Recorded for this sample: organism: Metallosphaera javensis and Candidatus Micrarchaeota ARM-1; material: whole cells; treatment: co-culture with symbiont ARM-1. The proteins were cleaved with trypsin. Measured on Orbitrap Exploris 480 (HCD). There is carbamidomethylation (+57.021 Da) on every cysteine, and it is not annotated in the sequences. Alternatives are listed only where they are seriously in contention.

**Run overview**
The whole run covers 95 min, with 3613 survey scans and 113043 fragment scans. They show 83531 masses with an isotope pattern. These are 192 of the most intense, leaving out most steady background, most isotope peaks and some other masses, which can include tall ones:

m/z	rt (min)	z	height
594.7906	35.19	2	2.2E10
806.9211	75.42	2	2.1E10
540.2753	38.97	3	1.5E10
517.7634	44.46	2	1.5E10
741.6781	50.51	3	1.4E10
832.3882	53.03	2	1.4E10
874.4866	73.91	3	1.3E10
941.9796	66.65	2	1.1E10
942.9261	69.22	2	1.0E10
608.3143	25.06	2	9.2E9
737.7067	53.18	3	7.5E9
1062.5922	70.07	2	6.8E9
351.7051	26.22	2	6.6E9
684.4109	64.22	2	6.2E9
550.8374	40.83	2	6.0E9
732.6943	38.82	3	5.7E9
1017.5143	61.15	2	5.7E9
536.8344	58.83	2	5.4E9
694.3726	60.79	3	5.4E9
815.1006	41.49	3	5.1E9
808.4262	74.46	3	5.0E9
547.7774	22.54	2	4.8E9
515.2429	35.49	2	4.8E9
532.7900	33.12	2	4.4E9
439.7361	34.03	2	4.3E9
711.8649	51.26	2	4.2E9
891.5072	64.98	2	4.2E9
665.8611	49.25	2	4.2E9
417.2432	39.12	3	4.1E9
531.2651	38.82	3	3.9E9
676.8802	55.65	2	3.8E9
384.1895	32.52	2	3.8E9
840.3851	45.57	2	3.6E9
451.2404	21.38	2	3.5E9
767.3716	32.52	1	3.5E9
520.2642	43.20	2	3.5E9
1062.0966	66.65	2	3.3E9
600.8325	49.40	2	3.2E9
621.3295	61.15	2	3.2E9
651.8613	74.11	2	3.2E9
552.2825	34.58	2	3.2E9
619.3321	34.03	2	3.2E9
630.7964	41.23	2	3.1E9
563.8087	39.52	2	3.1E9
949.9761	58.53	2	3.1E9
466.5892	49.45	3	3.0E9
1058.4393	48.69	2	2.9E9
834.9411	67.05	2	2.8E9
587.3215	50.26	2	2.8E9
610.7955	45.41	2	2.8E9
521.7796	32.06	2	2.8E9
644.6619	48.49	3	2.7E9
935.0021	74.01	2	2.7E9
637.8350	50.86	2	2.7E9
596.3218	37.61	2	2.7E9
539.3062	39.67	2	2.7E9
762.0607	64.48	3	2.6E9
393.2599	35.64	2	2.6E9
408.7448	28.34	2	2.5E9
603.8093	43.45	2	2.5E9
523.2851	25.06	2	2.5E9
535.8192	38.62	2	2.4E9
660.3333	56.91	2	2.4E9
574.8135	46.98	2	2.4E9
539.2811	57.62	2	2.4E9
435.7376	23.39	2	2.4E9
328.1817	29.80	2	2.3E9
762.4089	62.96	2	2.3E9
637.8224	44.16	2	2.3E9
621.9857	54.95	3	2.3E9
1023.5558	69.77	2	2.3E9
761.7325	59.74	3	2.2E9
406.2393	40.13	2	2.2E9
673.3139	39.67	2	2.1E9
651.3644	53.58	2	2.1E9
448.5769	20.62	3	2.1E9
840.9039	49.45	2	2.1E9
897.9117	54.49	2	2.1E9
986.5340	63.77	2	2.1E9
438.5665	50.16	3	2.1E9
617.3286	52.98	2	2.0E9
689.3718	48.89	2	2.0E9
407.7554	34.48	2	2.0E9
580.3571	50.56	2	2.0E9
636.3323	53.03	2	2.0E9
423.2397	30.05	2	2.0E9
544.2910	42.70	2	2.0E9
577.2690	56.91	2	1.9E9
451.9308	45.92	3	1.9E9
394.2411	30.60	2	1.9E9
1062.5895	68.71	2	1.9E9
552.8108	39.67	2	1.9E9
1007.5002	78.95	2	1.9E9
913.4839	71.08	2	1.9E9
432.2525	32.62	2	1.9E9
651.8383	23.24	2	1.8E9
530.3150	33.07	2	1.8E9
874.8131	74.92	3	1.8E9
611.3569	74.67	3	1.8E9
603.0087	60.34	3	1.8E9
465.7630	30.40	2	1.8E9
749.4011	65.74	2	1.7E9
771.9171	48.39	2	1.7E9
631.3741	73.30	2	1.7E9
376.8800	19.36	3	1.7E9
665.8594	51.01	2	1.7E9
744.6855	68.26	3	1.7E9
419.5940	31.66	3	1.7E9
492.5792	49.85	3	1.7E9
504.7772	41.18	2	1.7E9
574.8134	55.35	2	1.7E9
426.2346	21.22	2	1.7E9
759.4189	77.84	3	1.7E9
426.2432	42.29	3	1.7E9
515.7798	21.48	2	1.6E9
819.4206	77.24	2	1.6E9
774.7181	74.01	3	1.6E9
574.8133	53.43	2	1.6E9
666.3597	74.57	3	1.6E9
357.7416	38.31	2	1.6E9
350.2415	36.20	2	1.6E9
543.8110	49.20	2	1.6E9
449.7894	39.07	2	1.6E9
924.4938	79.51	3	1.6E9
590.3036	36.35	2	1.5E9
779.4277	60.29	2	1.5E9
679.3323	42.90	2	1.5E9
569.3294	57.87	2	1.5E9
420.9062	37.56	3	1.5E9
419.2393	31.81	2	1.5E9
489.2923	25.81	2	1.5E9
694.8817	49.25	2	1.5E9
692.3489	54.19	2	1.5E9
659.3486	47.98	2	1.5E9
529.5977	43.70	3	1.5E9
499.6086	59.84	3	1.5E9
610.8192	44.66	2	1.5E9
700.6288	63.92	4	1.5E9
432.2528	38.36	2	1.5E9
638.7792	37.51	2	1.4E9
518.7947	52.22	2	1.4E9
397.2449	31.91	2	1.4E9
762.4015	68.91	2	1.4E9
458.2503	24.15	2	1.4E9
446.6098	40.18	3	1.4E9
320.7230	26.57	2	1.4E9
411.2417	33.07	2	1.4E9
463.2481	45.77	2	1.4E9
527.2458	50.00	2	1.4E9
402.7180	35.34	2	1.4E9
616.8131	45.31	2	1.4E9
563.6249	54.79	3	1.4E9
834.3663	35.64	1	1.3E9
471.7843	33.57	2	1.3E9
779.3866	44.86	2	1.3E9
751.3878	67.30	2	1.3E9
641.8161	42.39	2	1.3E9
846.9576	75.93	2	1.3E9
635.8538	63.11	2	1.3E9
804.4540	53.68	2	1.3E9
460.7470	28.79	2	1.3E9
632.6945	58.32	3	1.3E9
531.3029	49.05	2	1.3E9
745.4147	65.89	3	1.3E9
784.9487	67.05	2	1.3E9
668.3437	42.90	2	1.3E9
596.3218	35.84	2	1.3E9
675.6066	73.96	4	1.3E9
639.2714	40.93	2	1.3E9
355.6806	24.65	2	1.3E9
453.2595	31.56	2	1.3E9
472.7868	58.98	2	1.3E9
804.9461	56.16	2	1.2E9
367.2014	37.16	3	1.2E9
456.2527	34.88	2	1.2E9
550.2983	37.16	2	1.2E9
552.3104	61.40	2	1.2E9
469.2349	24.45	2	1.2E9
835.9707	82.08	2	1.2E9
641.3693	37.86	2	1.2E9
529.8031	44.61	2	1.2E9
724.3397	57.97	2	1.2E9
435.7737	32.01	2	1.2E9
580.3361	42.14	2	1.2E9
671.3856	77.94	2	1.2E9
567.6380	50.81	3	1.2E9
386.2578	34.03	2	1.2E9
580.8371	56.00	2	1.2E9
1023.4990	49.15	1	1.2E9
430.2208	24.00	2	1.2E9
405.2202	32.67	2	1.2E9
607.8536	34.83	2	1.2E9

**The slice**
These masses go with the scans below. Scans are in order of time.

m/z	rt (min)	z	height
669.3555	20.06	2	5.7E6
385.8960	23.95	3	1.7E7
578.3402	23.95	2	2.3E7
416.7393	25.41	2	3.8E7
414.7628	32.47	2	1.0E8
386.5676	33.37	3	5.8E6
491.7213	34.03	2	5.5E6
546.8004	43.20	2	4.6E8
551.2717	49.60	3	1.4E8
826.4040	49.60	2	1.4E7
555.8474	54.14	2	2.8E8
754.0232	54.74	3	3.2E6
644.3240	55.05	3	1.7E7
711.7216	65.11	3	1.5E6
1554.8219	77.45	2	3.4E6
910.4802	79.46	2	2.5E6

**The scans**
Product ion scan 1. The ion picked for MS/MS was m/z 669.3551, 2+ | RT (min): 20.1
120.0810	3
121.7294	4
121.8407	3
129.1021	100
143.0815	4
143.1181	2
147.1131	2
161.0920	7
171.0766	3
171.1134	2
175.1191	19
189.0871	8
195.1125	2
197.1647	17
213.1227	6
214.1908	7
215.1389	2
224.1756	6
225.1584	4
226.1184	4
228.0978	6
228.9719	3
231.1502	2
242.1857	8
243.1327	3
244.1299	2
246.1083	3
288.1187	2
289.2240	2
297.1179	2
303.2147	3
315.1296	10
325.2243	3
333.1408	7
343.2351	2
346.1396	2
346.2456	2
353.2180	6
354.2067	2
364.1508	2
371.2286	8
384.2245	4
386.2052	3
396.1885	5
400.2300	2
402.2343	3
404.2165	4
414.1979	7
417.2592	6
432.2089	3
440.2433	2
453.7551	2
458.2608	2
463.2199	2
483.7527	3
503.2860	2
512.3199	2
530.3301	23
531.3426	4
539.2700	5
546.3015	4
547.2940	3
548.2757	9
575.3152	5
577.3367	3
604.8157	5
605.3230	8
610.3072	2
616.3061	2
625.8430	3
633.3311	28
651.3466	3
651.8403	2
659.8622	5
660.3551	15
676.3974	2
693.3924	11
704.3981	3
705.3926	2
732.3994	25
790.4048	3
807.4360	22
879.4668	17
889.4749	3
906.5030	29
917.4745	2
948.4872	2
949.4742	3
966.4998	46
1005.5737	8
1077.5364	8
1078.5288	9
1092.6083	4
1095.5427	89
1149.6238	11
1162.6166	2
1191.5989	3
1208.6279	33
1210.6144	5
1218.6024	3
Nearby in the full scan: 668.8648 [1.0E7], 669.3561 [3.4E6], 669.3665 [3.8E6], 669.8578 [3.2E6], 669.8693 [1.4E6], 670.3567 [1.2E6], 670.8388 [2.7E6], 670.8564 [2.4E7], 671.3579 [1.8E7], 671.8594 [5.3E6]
Fragment assignments:
ion	m/z
y1-H2O	129.1021
y8	906.5030
y5	530.3301
y7	807.4360
precursor-H2O++	660.3551
y6	693.3924
y11	1149.6238
b4-H2O	315.1296
b2	189.0871
y9	1005.5737
a2	161.0920
b4	333.1408
b5-H2O	414.1979
b3-H2O	228.0978
y11++	575.3152
int GSV-H2O	226.1184
int PSGK(me)	384.2245
y7++	404.2165
y10	1092.6083
b2-H2O	171.0766
b5	432.2089
y7-NH3	790.4048
y12++	625.8430
b12	1191.5989
y8-NH3	889.4749
b3	246.1083
int GSV	244.1299
y3	346.2456
y1	147.1131
y9++	503.2860
y8++	453.7551
y5-H2O	512.3199
y2	289.2240
Plausible peptides: {"STGSVVNYPSGK(me)K": 0.90}

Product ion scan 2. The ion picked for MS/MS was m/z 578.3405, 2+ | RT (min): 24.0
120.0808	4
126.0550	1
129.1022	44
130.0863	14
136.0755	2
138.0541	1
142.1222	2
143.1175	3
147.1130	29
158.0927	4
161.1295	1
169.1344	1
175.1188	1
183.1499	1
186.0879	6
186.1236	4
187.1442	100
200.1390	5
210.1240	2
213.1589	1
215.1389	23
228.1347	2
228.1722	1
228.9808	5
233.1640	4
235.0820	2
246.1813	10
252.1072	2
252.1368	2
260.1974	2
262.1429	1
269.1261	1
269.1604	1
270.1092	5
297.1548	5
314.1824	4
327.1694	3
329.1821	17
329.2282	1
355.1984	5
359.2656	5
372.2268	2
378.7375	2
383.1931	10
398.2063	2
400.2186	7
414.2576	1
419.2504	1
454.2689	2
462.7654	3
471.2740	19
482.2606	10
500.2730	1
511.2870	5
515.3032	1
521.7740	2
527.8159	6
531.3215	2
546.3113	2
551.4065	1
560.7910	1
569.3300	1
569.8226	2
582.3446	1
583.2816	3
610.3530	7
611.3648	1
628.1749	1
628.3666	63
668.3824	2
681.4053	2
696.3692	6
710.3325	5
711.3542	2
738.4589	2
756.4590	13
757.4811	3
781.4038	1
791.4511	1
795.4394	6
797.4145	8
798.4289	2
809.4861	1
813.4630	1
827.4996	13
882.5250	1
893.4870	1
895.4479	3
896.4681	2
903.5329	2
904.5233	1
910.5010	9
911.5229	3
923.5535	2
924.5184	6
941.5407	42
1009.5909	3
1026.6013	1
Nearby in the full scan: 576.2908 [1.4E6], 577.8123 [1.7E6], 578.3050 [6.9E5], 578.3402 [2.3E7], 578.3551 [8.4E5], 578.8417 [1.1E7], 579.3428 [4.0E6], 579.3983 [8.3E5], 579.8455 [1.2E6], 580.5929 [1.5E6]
Fragment assignments:
ion	m/z
a2	187.1442
y6	628.3666
y1-H2O	129.1022
y9	941.5407
y1	147.1130
b2	215.1389
y9++	471.2740
b3	329.1821
y1-NH3	130.0863
y7	756.4590
y8	827.4996
b4-NH3	383.1931
int PGDIV	482.2606
y2	246.1813
b9	910.5010
b8	797.4145
b4	400.2186
y6-H2O	610.3530
y9-NH3	924.5184
int NA	186.0879
y10++	527.8159
y3	359.2656
b5-NH3	511.2870
int PGD	270.1092
int AK	200.1390
int NA-CO	158.0927
int NAK	314.1824
y9-NH3++	462.7654
int IN	228.1347
precursor-NH3++	569.8226
a4	372.2268
y7++	378.7375
int KPGD	398.2063
y2-H2O	228.1722
precursor-H2O++	569.3300
y8-H2O	809.4861
y8++	414.2576
int IV	213.1589
Plausible peptides: {"TINAKPGDIVK": 0.99}

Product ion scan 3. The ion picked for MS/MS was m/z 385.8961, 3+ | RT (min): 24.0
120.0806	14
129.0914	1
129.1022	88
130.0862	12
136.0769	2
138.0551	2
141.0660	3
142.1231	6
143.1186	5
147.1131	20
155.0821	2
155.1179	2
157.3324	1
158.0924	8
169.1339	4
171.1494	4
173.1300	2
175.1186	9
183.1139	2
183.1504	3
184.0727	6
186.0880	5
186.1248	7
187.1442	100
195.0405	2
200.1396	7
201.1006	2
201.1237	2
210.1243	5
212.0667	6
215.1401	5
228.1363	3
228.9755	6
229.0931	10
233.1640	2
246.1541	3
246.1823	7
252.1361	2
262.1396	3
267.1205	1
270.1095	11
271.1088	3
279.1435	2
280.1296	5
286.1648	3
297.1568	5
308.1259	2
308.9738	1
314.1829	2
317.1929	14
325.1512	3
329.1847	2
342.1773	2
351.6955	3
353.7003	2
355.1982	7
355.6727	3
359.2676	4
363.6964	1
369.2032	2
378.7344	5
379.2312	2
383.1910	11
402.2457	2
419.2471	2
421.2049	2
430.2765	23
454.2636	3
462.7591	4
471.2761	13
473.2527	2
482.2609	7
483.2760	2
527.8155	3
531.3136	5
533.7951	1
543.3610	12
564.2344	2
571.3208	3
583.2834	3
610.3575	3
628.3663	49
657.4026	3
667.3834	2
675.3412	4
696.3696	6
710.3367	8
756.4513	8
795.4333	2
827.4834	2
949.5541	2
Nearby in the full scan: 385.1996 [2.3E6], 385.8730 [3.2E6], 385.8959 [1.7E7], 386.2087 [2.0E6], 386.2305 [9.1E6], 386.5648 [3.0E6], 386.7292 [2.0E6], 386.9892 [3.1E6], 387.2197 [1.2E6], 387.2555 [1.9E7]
The same neutral mass as scan 2, at another charge and at about the same time. The peaks in common include scan 2's y2, y3, y6, y7, y7++, y8, y9++ and y10++.
Fragment assignments:
ion	m/z
a2	187.1442
y1-H2O	129.1022
y6	628.3663
y1	147.1131
y9++	471.2761
y1-NH3	130.0862
int PGD	270.1095
b4-NH3	383.1910
y7	756.4513
int PGDIV	482.2609
y2	246.1823
b2	215.1401
y5	531.3136
y7++	378.7344
y9-NH3++	462.7591
y3	359.2676
y6-H2O	610.3575
y10++	527.8155
b3	329.1847
y8	827.4834
int NAK	314.1829
Plausible peptides: {"TINAKPGDIVK": 0.99}
Another precursor seems to contribute: NNILAAR (2+), giving y1 175.1186, b2 229.0931, y2 246.1541, y3 317.1929, b3 342.1773, y4 430.2765, y5 543.3610, y6 657.4026

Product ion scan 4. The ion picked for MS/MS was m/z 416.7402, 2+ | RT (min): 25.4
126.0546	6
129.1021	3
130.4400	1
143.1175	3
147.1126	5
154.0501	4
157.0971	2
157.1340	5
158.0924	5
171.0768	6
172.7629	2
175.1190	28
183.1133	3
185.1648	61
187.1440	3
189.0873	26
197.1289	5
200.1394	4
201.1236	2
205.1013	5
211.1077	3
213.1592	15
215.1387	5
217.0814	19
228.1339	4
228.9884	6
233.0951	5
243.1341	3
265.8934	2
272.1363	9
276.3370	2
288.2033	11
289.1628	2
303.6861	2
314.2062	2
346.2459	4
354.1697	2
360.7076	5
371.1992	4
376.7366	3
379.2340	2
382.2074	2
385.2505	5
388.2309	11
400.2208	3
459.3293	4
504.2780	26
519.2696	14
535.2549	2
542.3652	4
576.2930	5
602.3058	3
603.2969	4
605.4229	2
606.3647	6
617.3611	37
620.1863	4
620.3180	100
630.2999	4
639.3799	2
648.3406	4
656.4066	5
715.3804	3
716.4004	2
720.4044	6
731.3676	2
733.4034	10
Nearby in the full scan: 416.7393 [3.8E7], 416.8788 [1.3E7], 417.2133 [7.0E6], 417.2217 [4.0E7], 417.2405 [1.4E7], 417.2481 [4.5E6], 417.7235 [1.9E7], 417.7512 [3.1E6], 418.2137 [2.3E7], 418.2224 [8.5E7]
Fragment assignments:
ion	m/z
y5	620.3180
a2	185.1648
y1	175.1190
b2	213.1592
y4	519.2696
y3	388.2309
y6	733.4034
y2-NH3	272.1363
y1-NH3	158.0924
int TM-CO	205.1013
int IT-H2O	197.1289
int TM	233.0951
int IT	215.1387
y3-NH3	371.1992
y5-NH3	603.2969
int IT-CO	187.1440
y5-H2O	602.3058
b3	314.2062
y2	289.1628
Plausible peptides: {"VITMVNR": 0.99}

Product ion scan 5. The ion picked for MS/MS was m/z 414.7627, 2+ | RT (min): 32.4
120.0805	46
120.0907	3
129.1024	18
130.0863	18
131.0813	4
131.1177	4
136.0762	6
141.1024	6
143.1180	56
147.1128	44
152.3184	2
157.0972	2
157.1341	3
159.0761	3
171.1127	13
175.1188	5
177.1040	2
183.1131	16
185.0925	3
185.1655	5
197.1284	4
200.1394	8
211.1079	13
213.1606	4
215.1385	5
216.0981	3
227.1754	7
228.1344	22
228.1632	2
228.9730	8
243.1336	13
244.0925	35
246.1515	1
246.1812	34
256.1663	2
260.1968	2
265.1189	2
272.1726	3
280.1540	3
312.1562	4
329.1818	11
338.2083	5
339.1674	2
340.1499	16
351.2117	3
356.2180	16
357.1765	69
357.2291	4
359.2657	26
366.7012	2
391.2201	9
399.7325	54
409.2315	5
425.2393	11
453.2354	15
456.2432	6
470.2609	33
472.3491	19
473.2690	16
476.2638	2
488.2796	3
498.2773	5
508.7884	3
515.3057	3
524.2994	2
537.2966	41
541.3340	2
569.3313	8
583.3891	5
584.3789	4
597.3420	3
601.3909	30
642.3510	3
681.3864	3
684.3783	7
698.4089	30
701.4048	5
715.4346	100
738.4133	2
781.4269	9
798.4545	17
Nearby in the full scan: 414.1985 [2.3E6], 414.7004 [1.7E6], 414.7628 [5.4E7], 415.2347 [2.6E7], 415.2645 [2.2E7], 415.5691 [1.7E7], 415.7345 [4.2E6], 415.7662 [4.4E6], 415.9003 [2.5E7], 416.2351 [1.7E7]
Fragment assignments:
ion	m/z
y6	715.4346
b3	357.1765
y1	147.1128
int NE	244.0925
y2	246.1812
b4	470.2609
y6-NH3	698.4089
y5	601.3909
y3	359.2657
b2	228.1344
y4	472.3491
y1-NH3	130.0863
y1-H2O	129.1024
int ELI	356.2180
b3-NH3	340.1499
b4-NH3	453.2354
int EL	243.1336
b2-NH3	211.1079
a3	329.1818
a2	200.1394
int LI	227.1754
int ELI-H2O	338.2083
int IV-CO	185.1655
int EL-CO	215.1385
int IV	213.1606
int NE-CO	216.0981
b3-H2O	339.1674
y4-NH3++	228.1632
Plausible peptides: {"INELIVK": 0.50, "INELLVK": 0.50}
Mass alone cannot separate the I and L versions.

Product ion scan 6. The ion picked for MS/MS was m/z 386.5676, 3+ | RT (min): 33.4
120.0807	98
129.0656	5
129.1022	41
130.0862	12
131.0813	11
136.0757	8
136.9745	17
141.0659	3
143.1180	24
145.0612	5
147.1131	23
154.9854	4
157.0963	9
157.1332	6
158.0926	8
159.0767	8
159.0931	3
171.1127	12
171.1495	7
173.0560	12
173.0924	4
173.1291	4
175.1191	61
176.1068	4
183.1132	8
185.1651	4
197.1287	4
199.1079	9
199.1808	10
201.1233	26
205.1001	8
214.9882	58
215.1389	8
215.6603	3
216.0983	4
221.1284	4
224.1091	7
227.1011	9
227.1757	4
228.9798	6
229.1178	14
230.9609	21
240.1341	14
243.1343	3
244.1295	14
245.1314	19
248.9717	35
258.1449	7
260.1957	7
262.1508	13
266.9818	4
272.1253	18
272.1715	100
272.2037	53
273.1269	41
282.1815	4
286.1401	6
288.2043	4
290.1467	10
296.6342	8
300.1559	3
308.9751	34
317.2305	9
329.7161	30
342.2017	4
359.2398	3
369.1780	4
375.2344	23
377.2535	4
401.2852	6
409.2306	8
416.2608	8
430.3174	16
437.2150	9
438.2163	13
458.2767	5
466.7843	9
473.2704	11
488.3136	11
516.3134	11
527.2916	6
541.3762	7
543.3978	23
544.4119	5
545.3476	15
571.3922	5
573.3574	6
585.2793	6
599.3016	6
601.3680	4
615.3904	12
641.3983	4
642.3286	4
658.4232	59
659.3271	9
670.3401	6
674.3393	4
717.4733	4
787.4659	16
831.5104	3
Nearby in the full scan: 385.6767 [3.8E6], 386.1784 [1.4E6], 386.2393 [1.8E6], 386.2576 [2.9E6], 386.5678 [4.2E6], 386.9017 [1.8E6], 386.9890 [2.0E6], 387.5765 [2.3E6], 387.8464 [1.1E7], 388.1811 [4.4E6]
Fragment assignments:
ion	m/z
y1	175.1191
y6	658.4232
y6++	329.7161
y3	375.2344
y7	787.4659
y2	262.1508
y4	488.3136
a2	215.1389
y1-NH3	158.0926
y6-NH3	641.3983
b2	243.1343
Plausible peptides: {"IEKELGLLSR": 0.99}

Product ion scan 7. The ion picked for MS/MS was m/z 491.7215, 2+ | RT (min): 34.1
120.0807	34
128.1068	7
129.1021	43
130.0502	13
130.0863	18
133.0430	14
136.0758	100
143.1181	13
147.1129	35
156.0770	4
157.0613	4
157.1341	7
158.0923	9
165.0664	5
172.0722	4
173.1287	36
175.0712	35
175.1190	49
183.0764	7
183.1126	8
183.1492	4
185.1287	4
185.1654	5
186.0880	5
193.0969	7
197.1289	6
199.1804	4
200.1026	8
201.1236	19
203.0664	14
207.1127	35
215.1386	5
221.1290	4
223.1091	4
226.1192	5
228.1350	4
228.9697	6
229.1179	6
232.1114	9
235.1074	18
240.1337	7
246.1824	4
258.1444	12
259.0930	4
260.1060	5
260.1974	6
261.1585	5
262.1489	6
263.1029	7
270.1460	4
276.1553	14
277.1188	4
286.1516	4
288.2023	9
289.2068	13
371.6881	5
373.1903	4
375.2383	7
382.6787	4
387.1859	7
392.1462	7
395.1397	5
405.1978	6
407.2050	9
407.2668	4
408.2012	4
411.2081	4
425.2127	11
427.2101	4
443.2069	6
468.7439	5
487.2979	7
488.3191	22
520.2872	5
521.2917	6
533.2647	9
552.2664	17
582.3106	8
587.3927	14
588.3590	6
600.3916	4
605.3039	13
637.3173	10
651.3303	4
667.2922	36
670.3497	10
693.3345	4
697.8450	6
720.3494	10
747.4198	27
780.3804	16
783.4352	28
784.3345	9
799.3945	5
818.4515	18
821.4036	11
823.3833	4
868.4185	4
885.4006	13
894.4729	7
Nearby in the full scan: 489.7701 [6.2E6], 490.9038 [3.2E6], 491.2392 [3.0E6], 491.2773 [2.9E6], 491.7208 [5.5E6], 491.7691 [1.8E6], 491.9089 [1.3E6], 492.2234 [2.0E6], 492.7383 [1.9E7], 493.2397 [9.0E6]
Fragment assignments:
ion	m/z
y1-H2O	129.1021
y5	667.2922
y1	147.1129
a2	175.0712
immonium F	120.0807
y1-NH3	130.0863
y4	552.2664
y6	780.3804
y2	276.1553
b2	203.0664
y2-H2O	258.1444
int DFE	392.1462
y3-H2O	387.1859
y3	405.1978
Plausible peptides: {"DSLDFEEK": 0.99}

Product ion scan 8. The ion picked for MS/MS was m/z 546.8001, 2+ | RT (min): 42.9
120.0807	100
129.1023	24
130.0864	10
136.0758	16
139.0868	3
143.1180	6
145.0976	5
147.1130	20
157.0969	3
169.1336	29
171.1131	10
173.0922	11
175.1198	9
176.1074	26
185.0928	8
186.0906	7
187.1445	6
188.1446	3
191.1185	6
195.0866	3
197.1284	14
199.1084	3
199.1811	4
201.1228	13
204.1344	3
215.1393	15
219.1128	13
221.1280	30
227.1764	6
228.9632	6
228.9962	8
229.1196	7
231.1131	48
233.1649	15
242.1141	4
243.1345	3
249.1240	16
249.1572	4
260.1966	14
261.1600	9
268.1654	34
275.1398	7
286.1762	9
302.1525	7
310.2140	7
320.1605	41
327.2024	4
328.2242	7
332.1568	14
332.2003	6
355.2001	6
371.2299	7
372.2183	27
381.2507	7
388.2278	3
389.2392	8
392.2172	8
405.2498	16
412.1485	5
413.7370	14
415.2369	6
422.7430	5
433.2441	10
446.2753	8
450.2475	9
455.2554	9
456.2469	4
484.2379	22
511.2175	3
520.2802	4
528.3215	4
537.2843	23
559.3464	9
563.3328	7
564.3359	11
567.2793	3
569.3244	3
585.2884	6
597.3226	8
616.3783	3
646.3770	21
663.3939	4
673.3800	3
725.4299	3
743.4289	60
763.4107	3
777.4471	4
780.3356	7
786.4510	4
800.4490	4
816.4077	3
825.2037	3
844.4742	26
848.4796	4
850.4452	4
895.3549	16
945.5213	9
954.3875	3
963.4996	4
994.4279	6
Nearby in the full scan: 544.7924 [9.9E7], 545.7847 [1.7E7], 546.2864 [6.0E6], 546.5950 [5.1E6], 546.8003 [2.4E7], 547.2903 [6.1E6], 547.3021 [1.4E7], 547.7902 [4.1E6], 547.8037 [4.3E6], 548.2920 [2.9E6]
Fragment assignments:
ion	m/z
immonium F	120.0807
y7	743.4289
b2-H2O	231.1131
a2	221.1280
y7++	372.2183
y8	844.4742
y1-H2O	129.1023
int PSGIE	484.2379
y6	646.3770
y1	147.1130
b2	249.1240
y8-H2O++	413.7370
b3-H2O	332.1568
y2	260.1966
y1-NH3	130.0864
y9	945.5213
y5	559.3464
y3	389.2392
int PSGIEI	597.3226
y3-H2O	371.2299
int PSGI	355.2001
y8++	422.7430
int PSG	242.1141
Plausible peptides: {"FTTPSGIEIK": 0.99}

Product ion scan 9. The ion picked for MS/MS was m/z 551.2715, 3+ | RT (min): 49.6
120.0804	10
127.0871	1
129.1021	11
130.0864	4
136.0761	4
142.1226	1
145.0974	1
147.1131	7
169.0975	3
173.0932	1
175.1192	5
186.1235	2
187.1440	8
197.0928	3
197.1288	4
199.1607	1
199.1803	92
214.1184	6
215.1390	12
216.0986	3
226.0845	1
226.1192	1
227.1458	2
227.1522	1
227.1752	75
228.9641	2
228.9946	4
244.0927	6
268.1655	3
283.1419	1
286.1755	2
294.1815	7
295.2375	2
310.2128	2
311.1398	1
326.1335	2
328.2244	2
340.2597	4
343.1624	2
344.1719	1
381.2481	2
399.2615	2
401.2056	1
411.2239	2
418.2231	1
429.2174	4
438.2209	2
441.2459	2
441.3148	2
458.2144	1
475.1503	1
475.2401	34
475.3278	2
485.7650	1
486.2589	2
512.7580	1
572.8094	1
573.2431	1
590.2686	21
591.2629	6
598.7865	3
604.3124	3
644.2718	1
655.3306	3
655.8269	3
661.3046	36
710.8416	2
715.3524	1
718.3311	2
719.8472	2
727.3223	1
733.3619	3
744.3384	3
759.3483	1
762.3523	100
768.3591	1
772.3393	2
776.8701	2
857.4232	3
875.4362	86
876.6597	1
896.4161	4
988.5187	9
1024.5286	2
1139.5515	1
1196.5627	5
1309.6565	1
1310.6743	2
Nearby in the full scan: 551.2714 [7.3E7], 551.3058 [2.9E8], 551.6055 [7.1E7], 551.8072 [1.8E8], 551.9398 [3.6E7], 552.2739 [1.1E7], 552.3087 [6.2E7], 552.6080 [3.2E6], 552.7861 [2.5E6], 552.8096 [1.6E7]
Fragment assignments:
ion	m/z
y9-NH3++	590.2686
y1-H2O	129.1021
immonium F	120.0804
y2	294.1815
y1	147.1131
b2	214.1184
y9	1196.5627
y6	896.4161
immonium Y	136.0761
y1-NH3	130.0864
y9++	598.7865
y10++ isotope	655.8269
y4	604.3124
b2-NH3	197.0928
y5	733.3619
b12-H2O++	744.3384
y10++	655.3306
b3	343.1624
y11++	719.8472
y11-H2O++	710.8416
y3	441.2459
y12++	776.8701
y7	1024.5286
a2	186.1235
b3-NH3	326.1335
y10	1309.6565
y12-NH3++	768.3591
y7++	512.7580
y8	1139.5515
y5-H2O	715.3524
Plausible peptides: {"VNELGDKYEYFFK": 0.99}

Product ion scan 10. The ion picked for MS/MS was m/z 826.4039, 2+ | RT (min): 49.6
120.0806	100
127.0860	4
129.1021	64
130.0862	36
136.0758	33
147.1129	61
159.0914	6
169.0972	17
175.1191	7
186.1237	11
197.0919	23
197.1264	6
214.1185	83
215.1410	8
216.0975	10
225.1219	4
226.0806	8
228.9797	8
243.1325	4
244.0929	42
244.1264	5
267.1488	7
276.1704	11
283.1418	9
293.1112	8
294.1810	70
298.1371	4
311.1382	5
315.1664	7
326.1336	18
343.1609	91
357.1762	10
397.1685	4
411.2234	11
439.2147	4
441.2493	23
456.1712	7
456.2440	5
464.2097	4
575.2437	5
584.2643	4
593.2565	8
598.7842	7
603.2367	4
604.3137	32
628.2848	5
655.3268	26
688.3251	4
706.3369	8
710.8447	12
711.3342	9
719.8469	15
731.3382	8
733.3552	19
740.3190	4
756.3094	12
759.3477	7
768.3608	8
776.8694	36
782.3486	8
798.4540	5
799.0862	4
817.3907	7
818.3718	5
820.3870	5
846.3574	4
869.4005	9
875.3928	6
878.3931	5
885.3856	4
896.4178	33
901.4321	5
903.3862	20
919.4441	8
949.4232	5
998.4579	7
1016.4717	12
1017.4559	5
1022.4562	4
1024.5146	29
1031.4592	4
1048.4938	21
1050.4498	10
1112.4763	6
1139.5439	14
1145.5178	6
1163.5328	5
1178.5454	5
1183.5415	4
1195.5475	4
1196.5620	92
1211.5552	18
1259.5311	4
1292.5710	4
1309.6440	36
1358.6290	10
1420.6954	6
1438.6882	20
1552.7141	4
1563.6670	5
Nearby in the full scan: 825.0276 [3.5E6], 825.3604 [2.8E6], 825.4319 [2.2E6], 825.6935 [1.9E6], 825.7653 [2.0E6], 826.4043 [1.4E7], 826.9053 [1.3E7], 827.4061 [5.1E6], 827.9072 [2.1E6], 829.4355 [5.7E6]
Same neutral mass as scan 9, in a different charge state and at about the same time. The peaks in common include scan 9's y7, y8, y9, y9++, y10, y10++, y11++ and y12++.
Fragment assignments:
ion	m/z
immonium F	120.0806
y9	1196.5620
b3	343.1609
b2	214.1185
y2	294.1810
y1-H2O	129.1021
y1	147.1129
int NE	244.0929
y12++	776.8694
y10	1309.6440
y1-NH3	130.0862
y6	896.4178
immonium Y	136.0758
y4	604.3137
y7	1024.5146
y10++	655.3268
b2-NH3	197.0919
y3	441.2493
b9	1048.4938
y11	1438.6882
y5	733.3552
b10	1211.5552
b3-NH3	326.1336
y11++	719.8469
y8	1139.5439
y11-H2O++	710.8447
y2-H2O	276.1704
a2	186.1237
int NE-CO	216.0975
int NEL	357.1762
b11	1358.6290
int YF-CO	283.1418
y11-NH3++	711.3342
b8	919.4441
y12-NH3++	768.3608
int EL-CO	215.1410
int YE	293.1112
int NE-H2O	226.0806
y9++	598.7842
a3	315.1664
precursor-H2O++	817.3907
int YF	311.1382
y9-H2O	1178.5454
b4	456.2440
b8-H2O	901.4321
b4-NH3	439.2147
b9-NH3	1031.4592
int EL	243.1325
int EL-H2O	225.1219
Plausible peptides: {"VNELGDKYEYFFK": 0.99}

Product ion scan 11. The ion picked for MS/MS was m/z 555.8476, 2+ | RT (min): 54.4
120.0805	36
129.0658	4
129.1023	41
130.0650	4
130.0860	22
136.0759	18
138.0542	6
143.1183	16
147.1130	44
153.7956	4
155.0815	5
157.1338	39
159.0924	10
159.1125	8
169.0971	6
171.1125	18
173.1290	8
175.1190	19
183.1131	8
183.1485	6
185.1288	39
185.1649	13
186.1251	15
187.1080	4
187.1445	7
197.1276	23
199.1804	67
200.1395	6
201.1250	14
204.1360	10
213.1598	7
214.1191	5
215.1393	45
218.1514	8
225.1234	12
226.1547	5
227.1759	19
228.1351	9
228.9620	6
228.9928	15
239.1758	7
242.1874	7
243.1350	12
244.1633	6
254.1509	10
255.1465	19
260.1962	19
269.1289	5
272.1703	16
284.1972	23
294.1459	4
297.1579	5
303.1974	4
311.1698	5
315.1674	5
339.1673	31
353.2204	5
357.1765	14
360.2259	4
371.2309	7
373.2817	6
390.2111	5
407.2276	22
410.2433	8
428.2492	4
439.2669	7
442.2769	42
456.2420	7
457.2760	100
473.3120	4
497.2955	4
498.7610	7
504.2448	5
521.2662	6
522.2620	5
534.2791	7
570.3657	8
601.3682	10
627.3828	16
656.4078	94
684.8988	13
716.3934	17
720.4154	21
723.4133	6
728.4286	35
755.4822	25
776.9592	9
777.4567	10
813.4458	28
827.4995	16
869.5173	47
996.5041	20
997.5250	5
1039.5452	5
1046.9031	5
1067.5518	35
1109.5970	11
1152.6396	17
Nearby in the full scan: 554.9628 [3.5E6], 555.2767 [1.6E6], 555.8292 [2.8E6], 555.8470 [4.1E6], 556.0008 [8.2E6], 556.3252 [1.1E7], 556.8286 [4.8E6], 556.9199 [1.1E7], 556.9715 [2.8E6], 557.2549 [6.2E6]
Fragment assignments:
ion	m/z
y5	457.2760
y1	147.1130
y1-H2O	129.1023
y8	728.4286
b3	284.1972
y1-NH3	130.0860
b2	171.1125
y7	627.3828
y9	827.4995
a2	143.1183
y2-H2O	186.1251
int PGV	254.1509
y2	204.1360
y6	570.3657
int GIVT	371.2309
int GVG	214.1191
int PGVG	311.1698
y4	360.2259
y2-NH3	187.1080
y3	303.1974
Plausible peptides: {"LGIVTGIPGVGK": 0.80, "IGIVTGIPGVGK": 0.15}
Mass alone cannot separate the I and L versions.

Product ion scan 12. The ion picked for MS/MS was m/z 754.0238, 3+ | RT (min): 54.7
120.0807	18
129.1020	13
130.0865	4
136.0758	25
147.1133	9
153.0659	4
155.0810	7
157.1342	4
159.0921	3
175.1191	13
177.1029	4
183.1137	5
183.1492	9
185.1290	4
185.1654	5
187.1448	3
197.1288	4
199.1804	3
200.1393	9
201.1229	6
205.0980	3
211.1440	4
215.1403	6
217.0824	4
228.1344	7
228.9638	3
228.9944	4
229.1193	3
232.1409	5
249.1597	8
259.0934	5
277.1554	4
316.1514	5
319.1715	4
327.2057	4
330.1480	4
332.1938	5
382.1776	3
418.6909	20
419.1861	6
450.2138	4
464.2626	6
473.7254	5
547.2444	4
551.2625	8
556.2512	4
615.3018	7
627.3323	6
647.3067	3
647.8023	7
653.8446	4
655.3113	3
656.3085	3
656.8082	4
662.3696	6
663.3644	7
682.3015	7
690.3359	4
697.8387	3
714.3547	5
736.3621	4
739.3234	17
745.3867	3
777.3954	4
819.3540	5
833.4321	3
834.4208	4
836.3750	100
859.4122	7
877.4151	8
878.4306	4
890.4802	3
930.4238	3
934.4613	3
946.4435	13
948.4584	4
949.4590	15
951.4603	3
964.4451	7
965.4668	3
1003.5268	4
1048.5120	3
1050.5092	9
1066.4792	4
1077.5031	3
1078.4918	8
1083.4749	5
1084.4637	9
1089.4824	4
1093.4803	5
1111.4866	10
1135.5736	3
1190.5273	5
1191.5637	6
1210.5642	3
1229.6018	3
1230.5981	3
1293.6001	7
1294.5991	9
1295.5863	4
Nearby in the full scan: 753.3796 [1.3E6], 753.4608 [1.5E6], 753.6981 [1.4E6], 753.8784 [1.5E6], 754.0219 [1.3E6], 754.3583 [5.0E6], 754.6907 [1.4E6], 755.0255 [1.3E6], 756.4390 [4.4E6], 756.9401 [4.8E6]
Fragment assignments:
ion	m/z
y8	836.3750
immonium Y	136.0758
y8++	418.6909
y7	739.3234
y9	949.4590
y1	175.1191
y10	1050.5092
y5	551.2625
y6	682.3015
a2	201.1229
y8-NH3	819.3540
y2	232.1409
y4	450.2138
y3	319.1715
b2	229.1193
Plausible peptides: {"N(deam)LIHYSYSMVTLPGMTMSGR isolated at M+1": 0.80, "NLIHYSYSMVTLPGMTMSGR isolated at M+2": 0.05}
Deamidation and a 13C precursor both add about 1 Da.

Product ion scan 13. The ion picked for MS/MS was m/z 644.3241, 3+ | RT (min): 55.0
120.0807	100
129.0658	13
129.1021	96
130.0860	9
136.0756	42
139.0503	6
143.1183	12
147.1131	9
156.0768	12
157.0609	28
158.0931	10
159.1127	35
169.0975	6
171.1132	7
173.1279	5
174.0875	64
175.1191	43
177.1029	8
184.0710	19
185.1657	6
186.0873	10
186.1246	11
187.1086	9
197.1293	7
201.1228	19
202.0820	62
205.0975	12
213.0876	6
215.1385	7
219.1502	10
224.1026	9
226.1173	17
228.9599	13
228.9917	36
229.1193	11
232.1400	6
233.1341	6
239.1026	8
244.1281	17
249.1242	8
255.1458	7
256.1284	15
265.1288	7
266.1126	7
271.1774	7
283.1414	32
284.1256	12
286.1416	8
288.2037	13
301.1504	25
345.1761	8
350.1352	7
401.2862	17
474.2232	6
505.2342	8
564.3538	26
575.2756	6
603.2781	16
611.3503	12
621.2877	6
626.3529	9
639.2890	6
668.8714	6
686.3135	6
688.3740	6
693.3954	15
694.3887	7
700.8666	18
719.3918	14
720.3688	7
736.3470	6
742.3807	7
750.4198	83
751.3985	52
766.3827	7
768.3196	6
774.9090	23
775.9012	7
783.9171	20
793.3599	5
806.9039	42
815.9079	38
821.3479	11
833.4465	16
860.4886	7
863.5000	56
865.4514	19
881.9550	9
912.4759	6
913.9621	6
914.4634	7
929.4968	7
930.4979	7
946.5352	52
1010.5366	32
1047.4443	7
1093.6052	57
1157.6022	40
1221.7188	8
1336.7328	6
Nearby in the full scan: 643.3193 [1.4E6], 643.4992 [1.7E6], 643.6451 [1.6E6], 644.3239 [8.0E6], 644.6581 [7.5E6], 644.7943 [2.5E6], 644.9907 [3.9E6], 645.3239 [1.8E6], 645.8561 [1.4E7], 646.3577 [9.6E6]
Fragment assignments:
ion	m/z
immonium F	120.0807
y6	750.4198
a2	174.0875
b2	202.0820
y9-CH4SO	1093.6052
y7	863.5000
y12++	751.3985
y8-CH4SO	946.5352
y1	175.1191
y13-H2O++	806.9039
immonium Y	136.0756
y9	1157.6022
y13++	815.9079
int SV-CO	159.1127
b3-H2O	283.1414
y8	1010.5366
y4	564.3538
b3	301.1504
y13-CH4SO++	783.9171
b2-H2O	184.0710
y14++	865.4514
int VE-CO	201.1228
y11++	700.8666
int DK	244.1281
y3	401.2862
y14-CH4SO++	833.4465
y5	693.3954
y12-CH4SO++	719.3918
y2	288.2037
int LG-CO	143.1183
b3-NH3	284.1256
int VE	229.1193
y1-NH3	158.0931
int SV	187.1086
int TDK	345.1761
y2-NH3	271.1774
int GEY	350.1352
y12-H2O++	742.3807
int LG	171.1132
int SV-H2O	169.0975
y11-CH4SO	1336.7328
y11-CH4SO++	668.8714
int ETDK	474.2232
Plausible peptides: {"NSVETDKFM(ox)LGEYIIR": 0.99}

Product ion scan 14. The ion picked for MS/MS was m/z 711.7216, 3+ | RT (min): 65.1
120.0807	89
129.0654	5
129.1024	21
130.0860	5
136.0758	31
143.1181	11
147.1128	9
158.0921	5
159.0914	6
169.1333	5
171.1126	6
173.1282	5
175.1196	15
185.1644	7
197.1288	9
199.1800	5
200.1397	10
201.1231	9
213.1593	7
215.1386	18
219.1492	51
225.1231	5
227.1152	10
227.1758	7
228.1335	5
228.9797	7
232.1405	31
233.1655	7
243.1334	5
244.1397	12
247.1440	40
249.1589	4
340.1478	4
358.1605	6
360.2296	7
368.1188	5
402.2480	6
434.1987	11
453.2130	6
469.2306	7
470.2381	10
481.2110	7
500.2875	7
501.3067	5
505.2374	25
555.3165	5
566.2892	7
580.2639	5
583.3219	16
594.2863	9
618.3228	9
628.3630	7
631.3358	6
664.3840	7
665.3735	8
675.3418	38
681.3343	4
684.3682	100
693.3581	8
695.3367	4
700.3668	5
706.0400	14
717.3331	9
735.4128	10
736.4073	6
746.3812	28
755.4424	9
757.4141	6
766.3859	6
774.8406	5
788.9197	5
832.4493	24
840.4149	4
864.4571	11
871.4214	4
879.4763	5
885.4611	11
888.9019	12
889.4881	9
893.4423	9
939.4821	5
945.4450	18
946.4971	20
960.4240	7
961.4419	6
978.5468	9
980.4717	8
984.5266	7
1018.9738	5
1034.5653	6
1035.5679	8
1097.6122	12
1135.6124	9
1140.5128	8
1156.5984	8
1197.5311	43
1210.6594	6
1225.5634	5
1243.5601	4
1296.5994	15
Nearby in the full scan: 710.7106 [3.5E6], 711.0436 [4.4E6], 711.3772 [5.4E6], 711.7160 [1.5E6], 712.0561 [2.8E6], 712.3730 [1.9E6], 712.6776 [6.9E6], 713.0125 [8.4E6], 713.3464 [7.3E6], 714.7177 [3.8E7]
Fragment assignments:
ion	m/z
b2-NH3++	120.0807
immonium Y	136.0758
y1	175.1196
precursor-NH3+++	706.0400
b7	885.4611
y8	864.4571
y7	735.4128
y11	1135.6124
y10 isotope	1035.5679
b10	1156.5984
y6	664.3840
b5	628.3630
b6	757.4141
y10	1034.5653
y4	402.2480
y5	501.3067
int GGI	228.1335
y17++	939.4821
y1-NH3	158.0921
Plausible peptides: {"RVMIQEQLTGLEAYVGGIR": 0.99}
Another precursor seems to contribute: VFLLDDHVGCSFAGLASDGR (3+), giving y2 232.1405, b2 247.1440, b3 360.2296, y4 434.1987, y5 505.2374, y6 618.3228, y7 675.3418, y8 746.3812, y11 1140.5128, y12 1197.5311, y13 1296.5994

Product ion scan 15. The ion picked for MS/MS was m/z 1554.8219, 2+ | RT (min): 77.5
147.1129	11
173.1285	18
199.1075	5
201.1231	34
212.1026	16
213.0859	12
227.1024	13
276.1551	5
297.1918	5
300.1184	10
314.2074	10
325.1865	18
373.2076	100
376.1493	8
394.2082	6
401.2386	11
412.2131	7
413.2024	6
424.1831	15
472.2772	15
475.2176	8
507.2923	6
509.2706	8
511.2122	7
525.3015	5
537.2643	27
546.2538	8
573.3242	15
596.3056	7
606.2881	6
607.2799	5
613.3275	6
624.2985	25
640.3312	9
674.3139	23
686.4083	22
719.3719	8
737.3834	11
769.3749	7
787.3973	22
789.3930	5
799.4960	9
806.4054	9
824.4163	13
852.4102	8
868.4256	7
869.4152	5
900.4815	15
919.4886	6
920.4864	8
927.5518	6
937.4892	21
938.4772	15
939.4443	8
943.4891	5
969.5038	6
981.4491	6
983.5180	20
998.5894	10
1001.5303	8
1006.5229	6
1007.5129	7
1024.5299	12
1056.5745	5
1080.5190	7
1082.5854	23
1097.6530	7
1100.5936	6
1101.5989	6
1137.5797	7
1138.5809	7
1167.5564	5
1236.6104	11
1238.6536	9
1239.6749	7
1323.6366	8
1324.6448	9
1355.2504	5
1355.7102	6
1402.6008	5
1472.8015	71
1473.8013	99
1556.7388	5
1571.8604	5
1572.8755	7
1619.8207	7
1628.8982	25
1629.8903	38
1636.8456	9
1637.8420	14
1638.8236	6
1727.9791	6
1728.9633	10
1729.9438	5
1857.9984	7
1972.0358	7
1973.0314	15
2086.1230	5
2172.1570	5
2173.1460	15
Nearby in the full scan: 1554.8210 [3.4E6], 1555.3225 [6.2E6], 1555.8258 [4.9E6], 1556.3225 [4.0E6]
Fragment assignments:
ion	m/z
y3	373.2076
y13 isotope	1473.8013
y13	1472.8015
y15 isotope	1629.8903
b2	201.1231
int PDPNI	537.2643
int PDPNIS	624.2985
y15	1628.8982
int PYDVAQ	674.3139
y6	686.4083
b9	937.4892
int PNI	325.1865
a2	173.1285
y4	472.2772
y5	573.3242
int PDPN	424.1831
y18 isotope	1973.0314
b16 isotope	1637.8420
b8	824.4163
b10	1024.5299
y1	147.1129
b4	401.2386
b3	314.2074
int SPD	300.1184
y9	998.5894
b8-H2O	806.4054
y7	799.4960
b16	1636.8456
int PNISID	640.3312
int VPYD	475.2176
int PYD	376.1493
int PYDVA	546.2538
b10-NH3	1007.5129
y10	1097.6530
y23-H2O++	1239.6749
y14 isotope	1572.8755
y18	1972.0358
b16-NH3	1619.8207
y8	927.5518
b9-H2O	919.4886
y16	1727.9791
b10-H2O	1006.5229
int ISPD	413.2024
b6	613.3275
int PNISI	525.3015
y2	276.1551
y20	2172.1570
y14	1571.8604
Plausible peptides: {"TVISPDPNISIDEVGVPYDVAQILTVPEK": 0.99}

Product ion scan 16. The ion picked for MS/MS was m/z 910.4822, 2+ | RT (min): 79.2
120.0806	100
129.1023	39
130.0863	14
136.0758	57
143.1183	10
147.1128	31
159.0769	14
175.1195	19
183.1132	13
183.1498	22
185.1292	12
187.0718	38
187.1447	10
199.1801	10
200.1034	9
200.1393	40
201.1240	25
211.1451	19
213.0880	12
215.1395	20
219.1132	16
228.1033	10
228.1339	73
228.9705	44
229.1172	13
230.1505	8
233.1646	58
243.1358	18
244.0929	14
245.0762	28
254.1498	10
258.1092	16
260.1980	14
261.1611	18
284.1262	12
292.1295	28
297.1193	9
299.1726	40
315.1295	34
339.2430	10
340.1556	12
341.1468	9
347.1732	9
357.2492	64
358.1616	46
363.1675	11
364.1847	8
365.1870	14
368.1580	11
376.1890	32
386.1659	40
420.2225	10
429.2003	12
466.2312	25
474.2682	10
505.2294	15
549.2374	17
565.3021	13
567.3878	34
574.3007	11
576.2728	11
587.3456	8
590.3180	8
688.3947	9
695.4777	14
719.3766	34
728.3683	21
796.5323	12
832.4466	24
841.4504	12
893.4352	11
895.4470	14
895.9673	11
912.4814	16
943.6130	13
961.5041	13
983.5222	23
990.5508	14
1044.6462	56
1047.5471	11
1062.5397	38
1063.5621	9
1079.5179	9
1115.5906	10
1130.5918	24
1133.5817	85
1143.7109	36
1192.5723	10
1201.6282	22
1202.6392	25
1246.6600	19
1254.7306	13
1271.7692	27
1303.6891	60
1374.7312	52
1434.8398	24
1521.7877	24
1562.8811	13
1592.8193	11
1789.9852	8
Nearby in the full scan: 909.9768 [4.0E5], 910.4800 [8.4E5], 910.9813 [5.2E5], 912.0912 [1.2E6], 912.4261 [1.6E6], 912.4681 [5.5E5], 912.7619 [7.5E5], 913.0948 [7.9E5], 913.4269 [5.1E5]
Fragment assignments:
ion	m/z
immonium F	120.0806
a2	233.1646
immonium Y	136.0758
int LDE	358.1616
y1-H2O	129.1023
b3	376.1890
y1	147.1128
y4	466.2312
y11 isotope	1202.6392
y10	1130.5918
y9	983.5222
y11	1201.6282
y6	728.3683
b2	261.1611
y8	912.4814
b4	505.2294
y3	365.1870
y1-NH3	130.0863
y5	565.3021
int DELA	429.2003
y7	841.4504
y3-H2O	347.1732
int YVT	364.1847
Plausible peptides: {"FLDELAFAAIYVTMSK isolated at M+1": 0.90}

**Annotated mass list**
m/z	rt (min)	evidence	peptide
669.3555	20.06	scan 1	STGSVVNYPSGK(me)K
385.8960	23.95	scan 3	TINAKPGDIVK
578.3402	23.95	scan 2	TINAKPGDIVK
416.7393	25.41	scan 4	VITMVNR
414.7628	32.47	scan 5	INELIVK (I or L uncertain)
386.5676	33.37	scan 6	IEKELGLLSR
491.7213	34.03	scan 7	DSLDFEEK
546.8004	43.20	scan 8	FTTPSGIEIK
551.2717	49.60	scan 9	VNELGDKYEYFFK
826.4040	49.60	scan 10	VNELGDKYEYFFK
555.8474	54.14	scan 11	LGIVTGIPGVGK (I or L uncertain)
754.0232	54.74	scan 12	N(deam)LIHYSYSMVTLPGMTMSGR isolated at M+1 (uncertain)
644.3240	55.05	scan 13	NSVETDKFM(ox)LGEYIIR
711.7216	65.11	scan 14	RVMIQEQLTGLEAYVGGIR
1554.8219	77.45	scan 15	TVISPDPNISIDEVGVPYDVAQILTVPEK
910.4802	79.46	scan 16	FLDELAFAAIYVTMSK isolated at M+1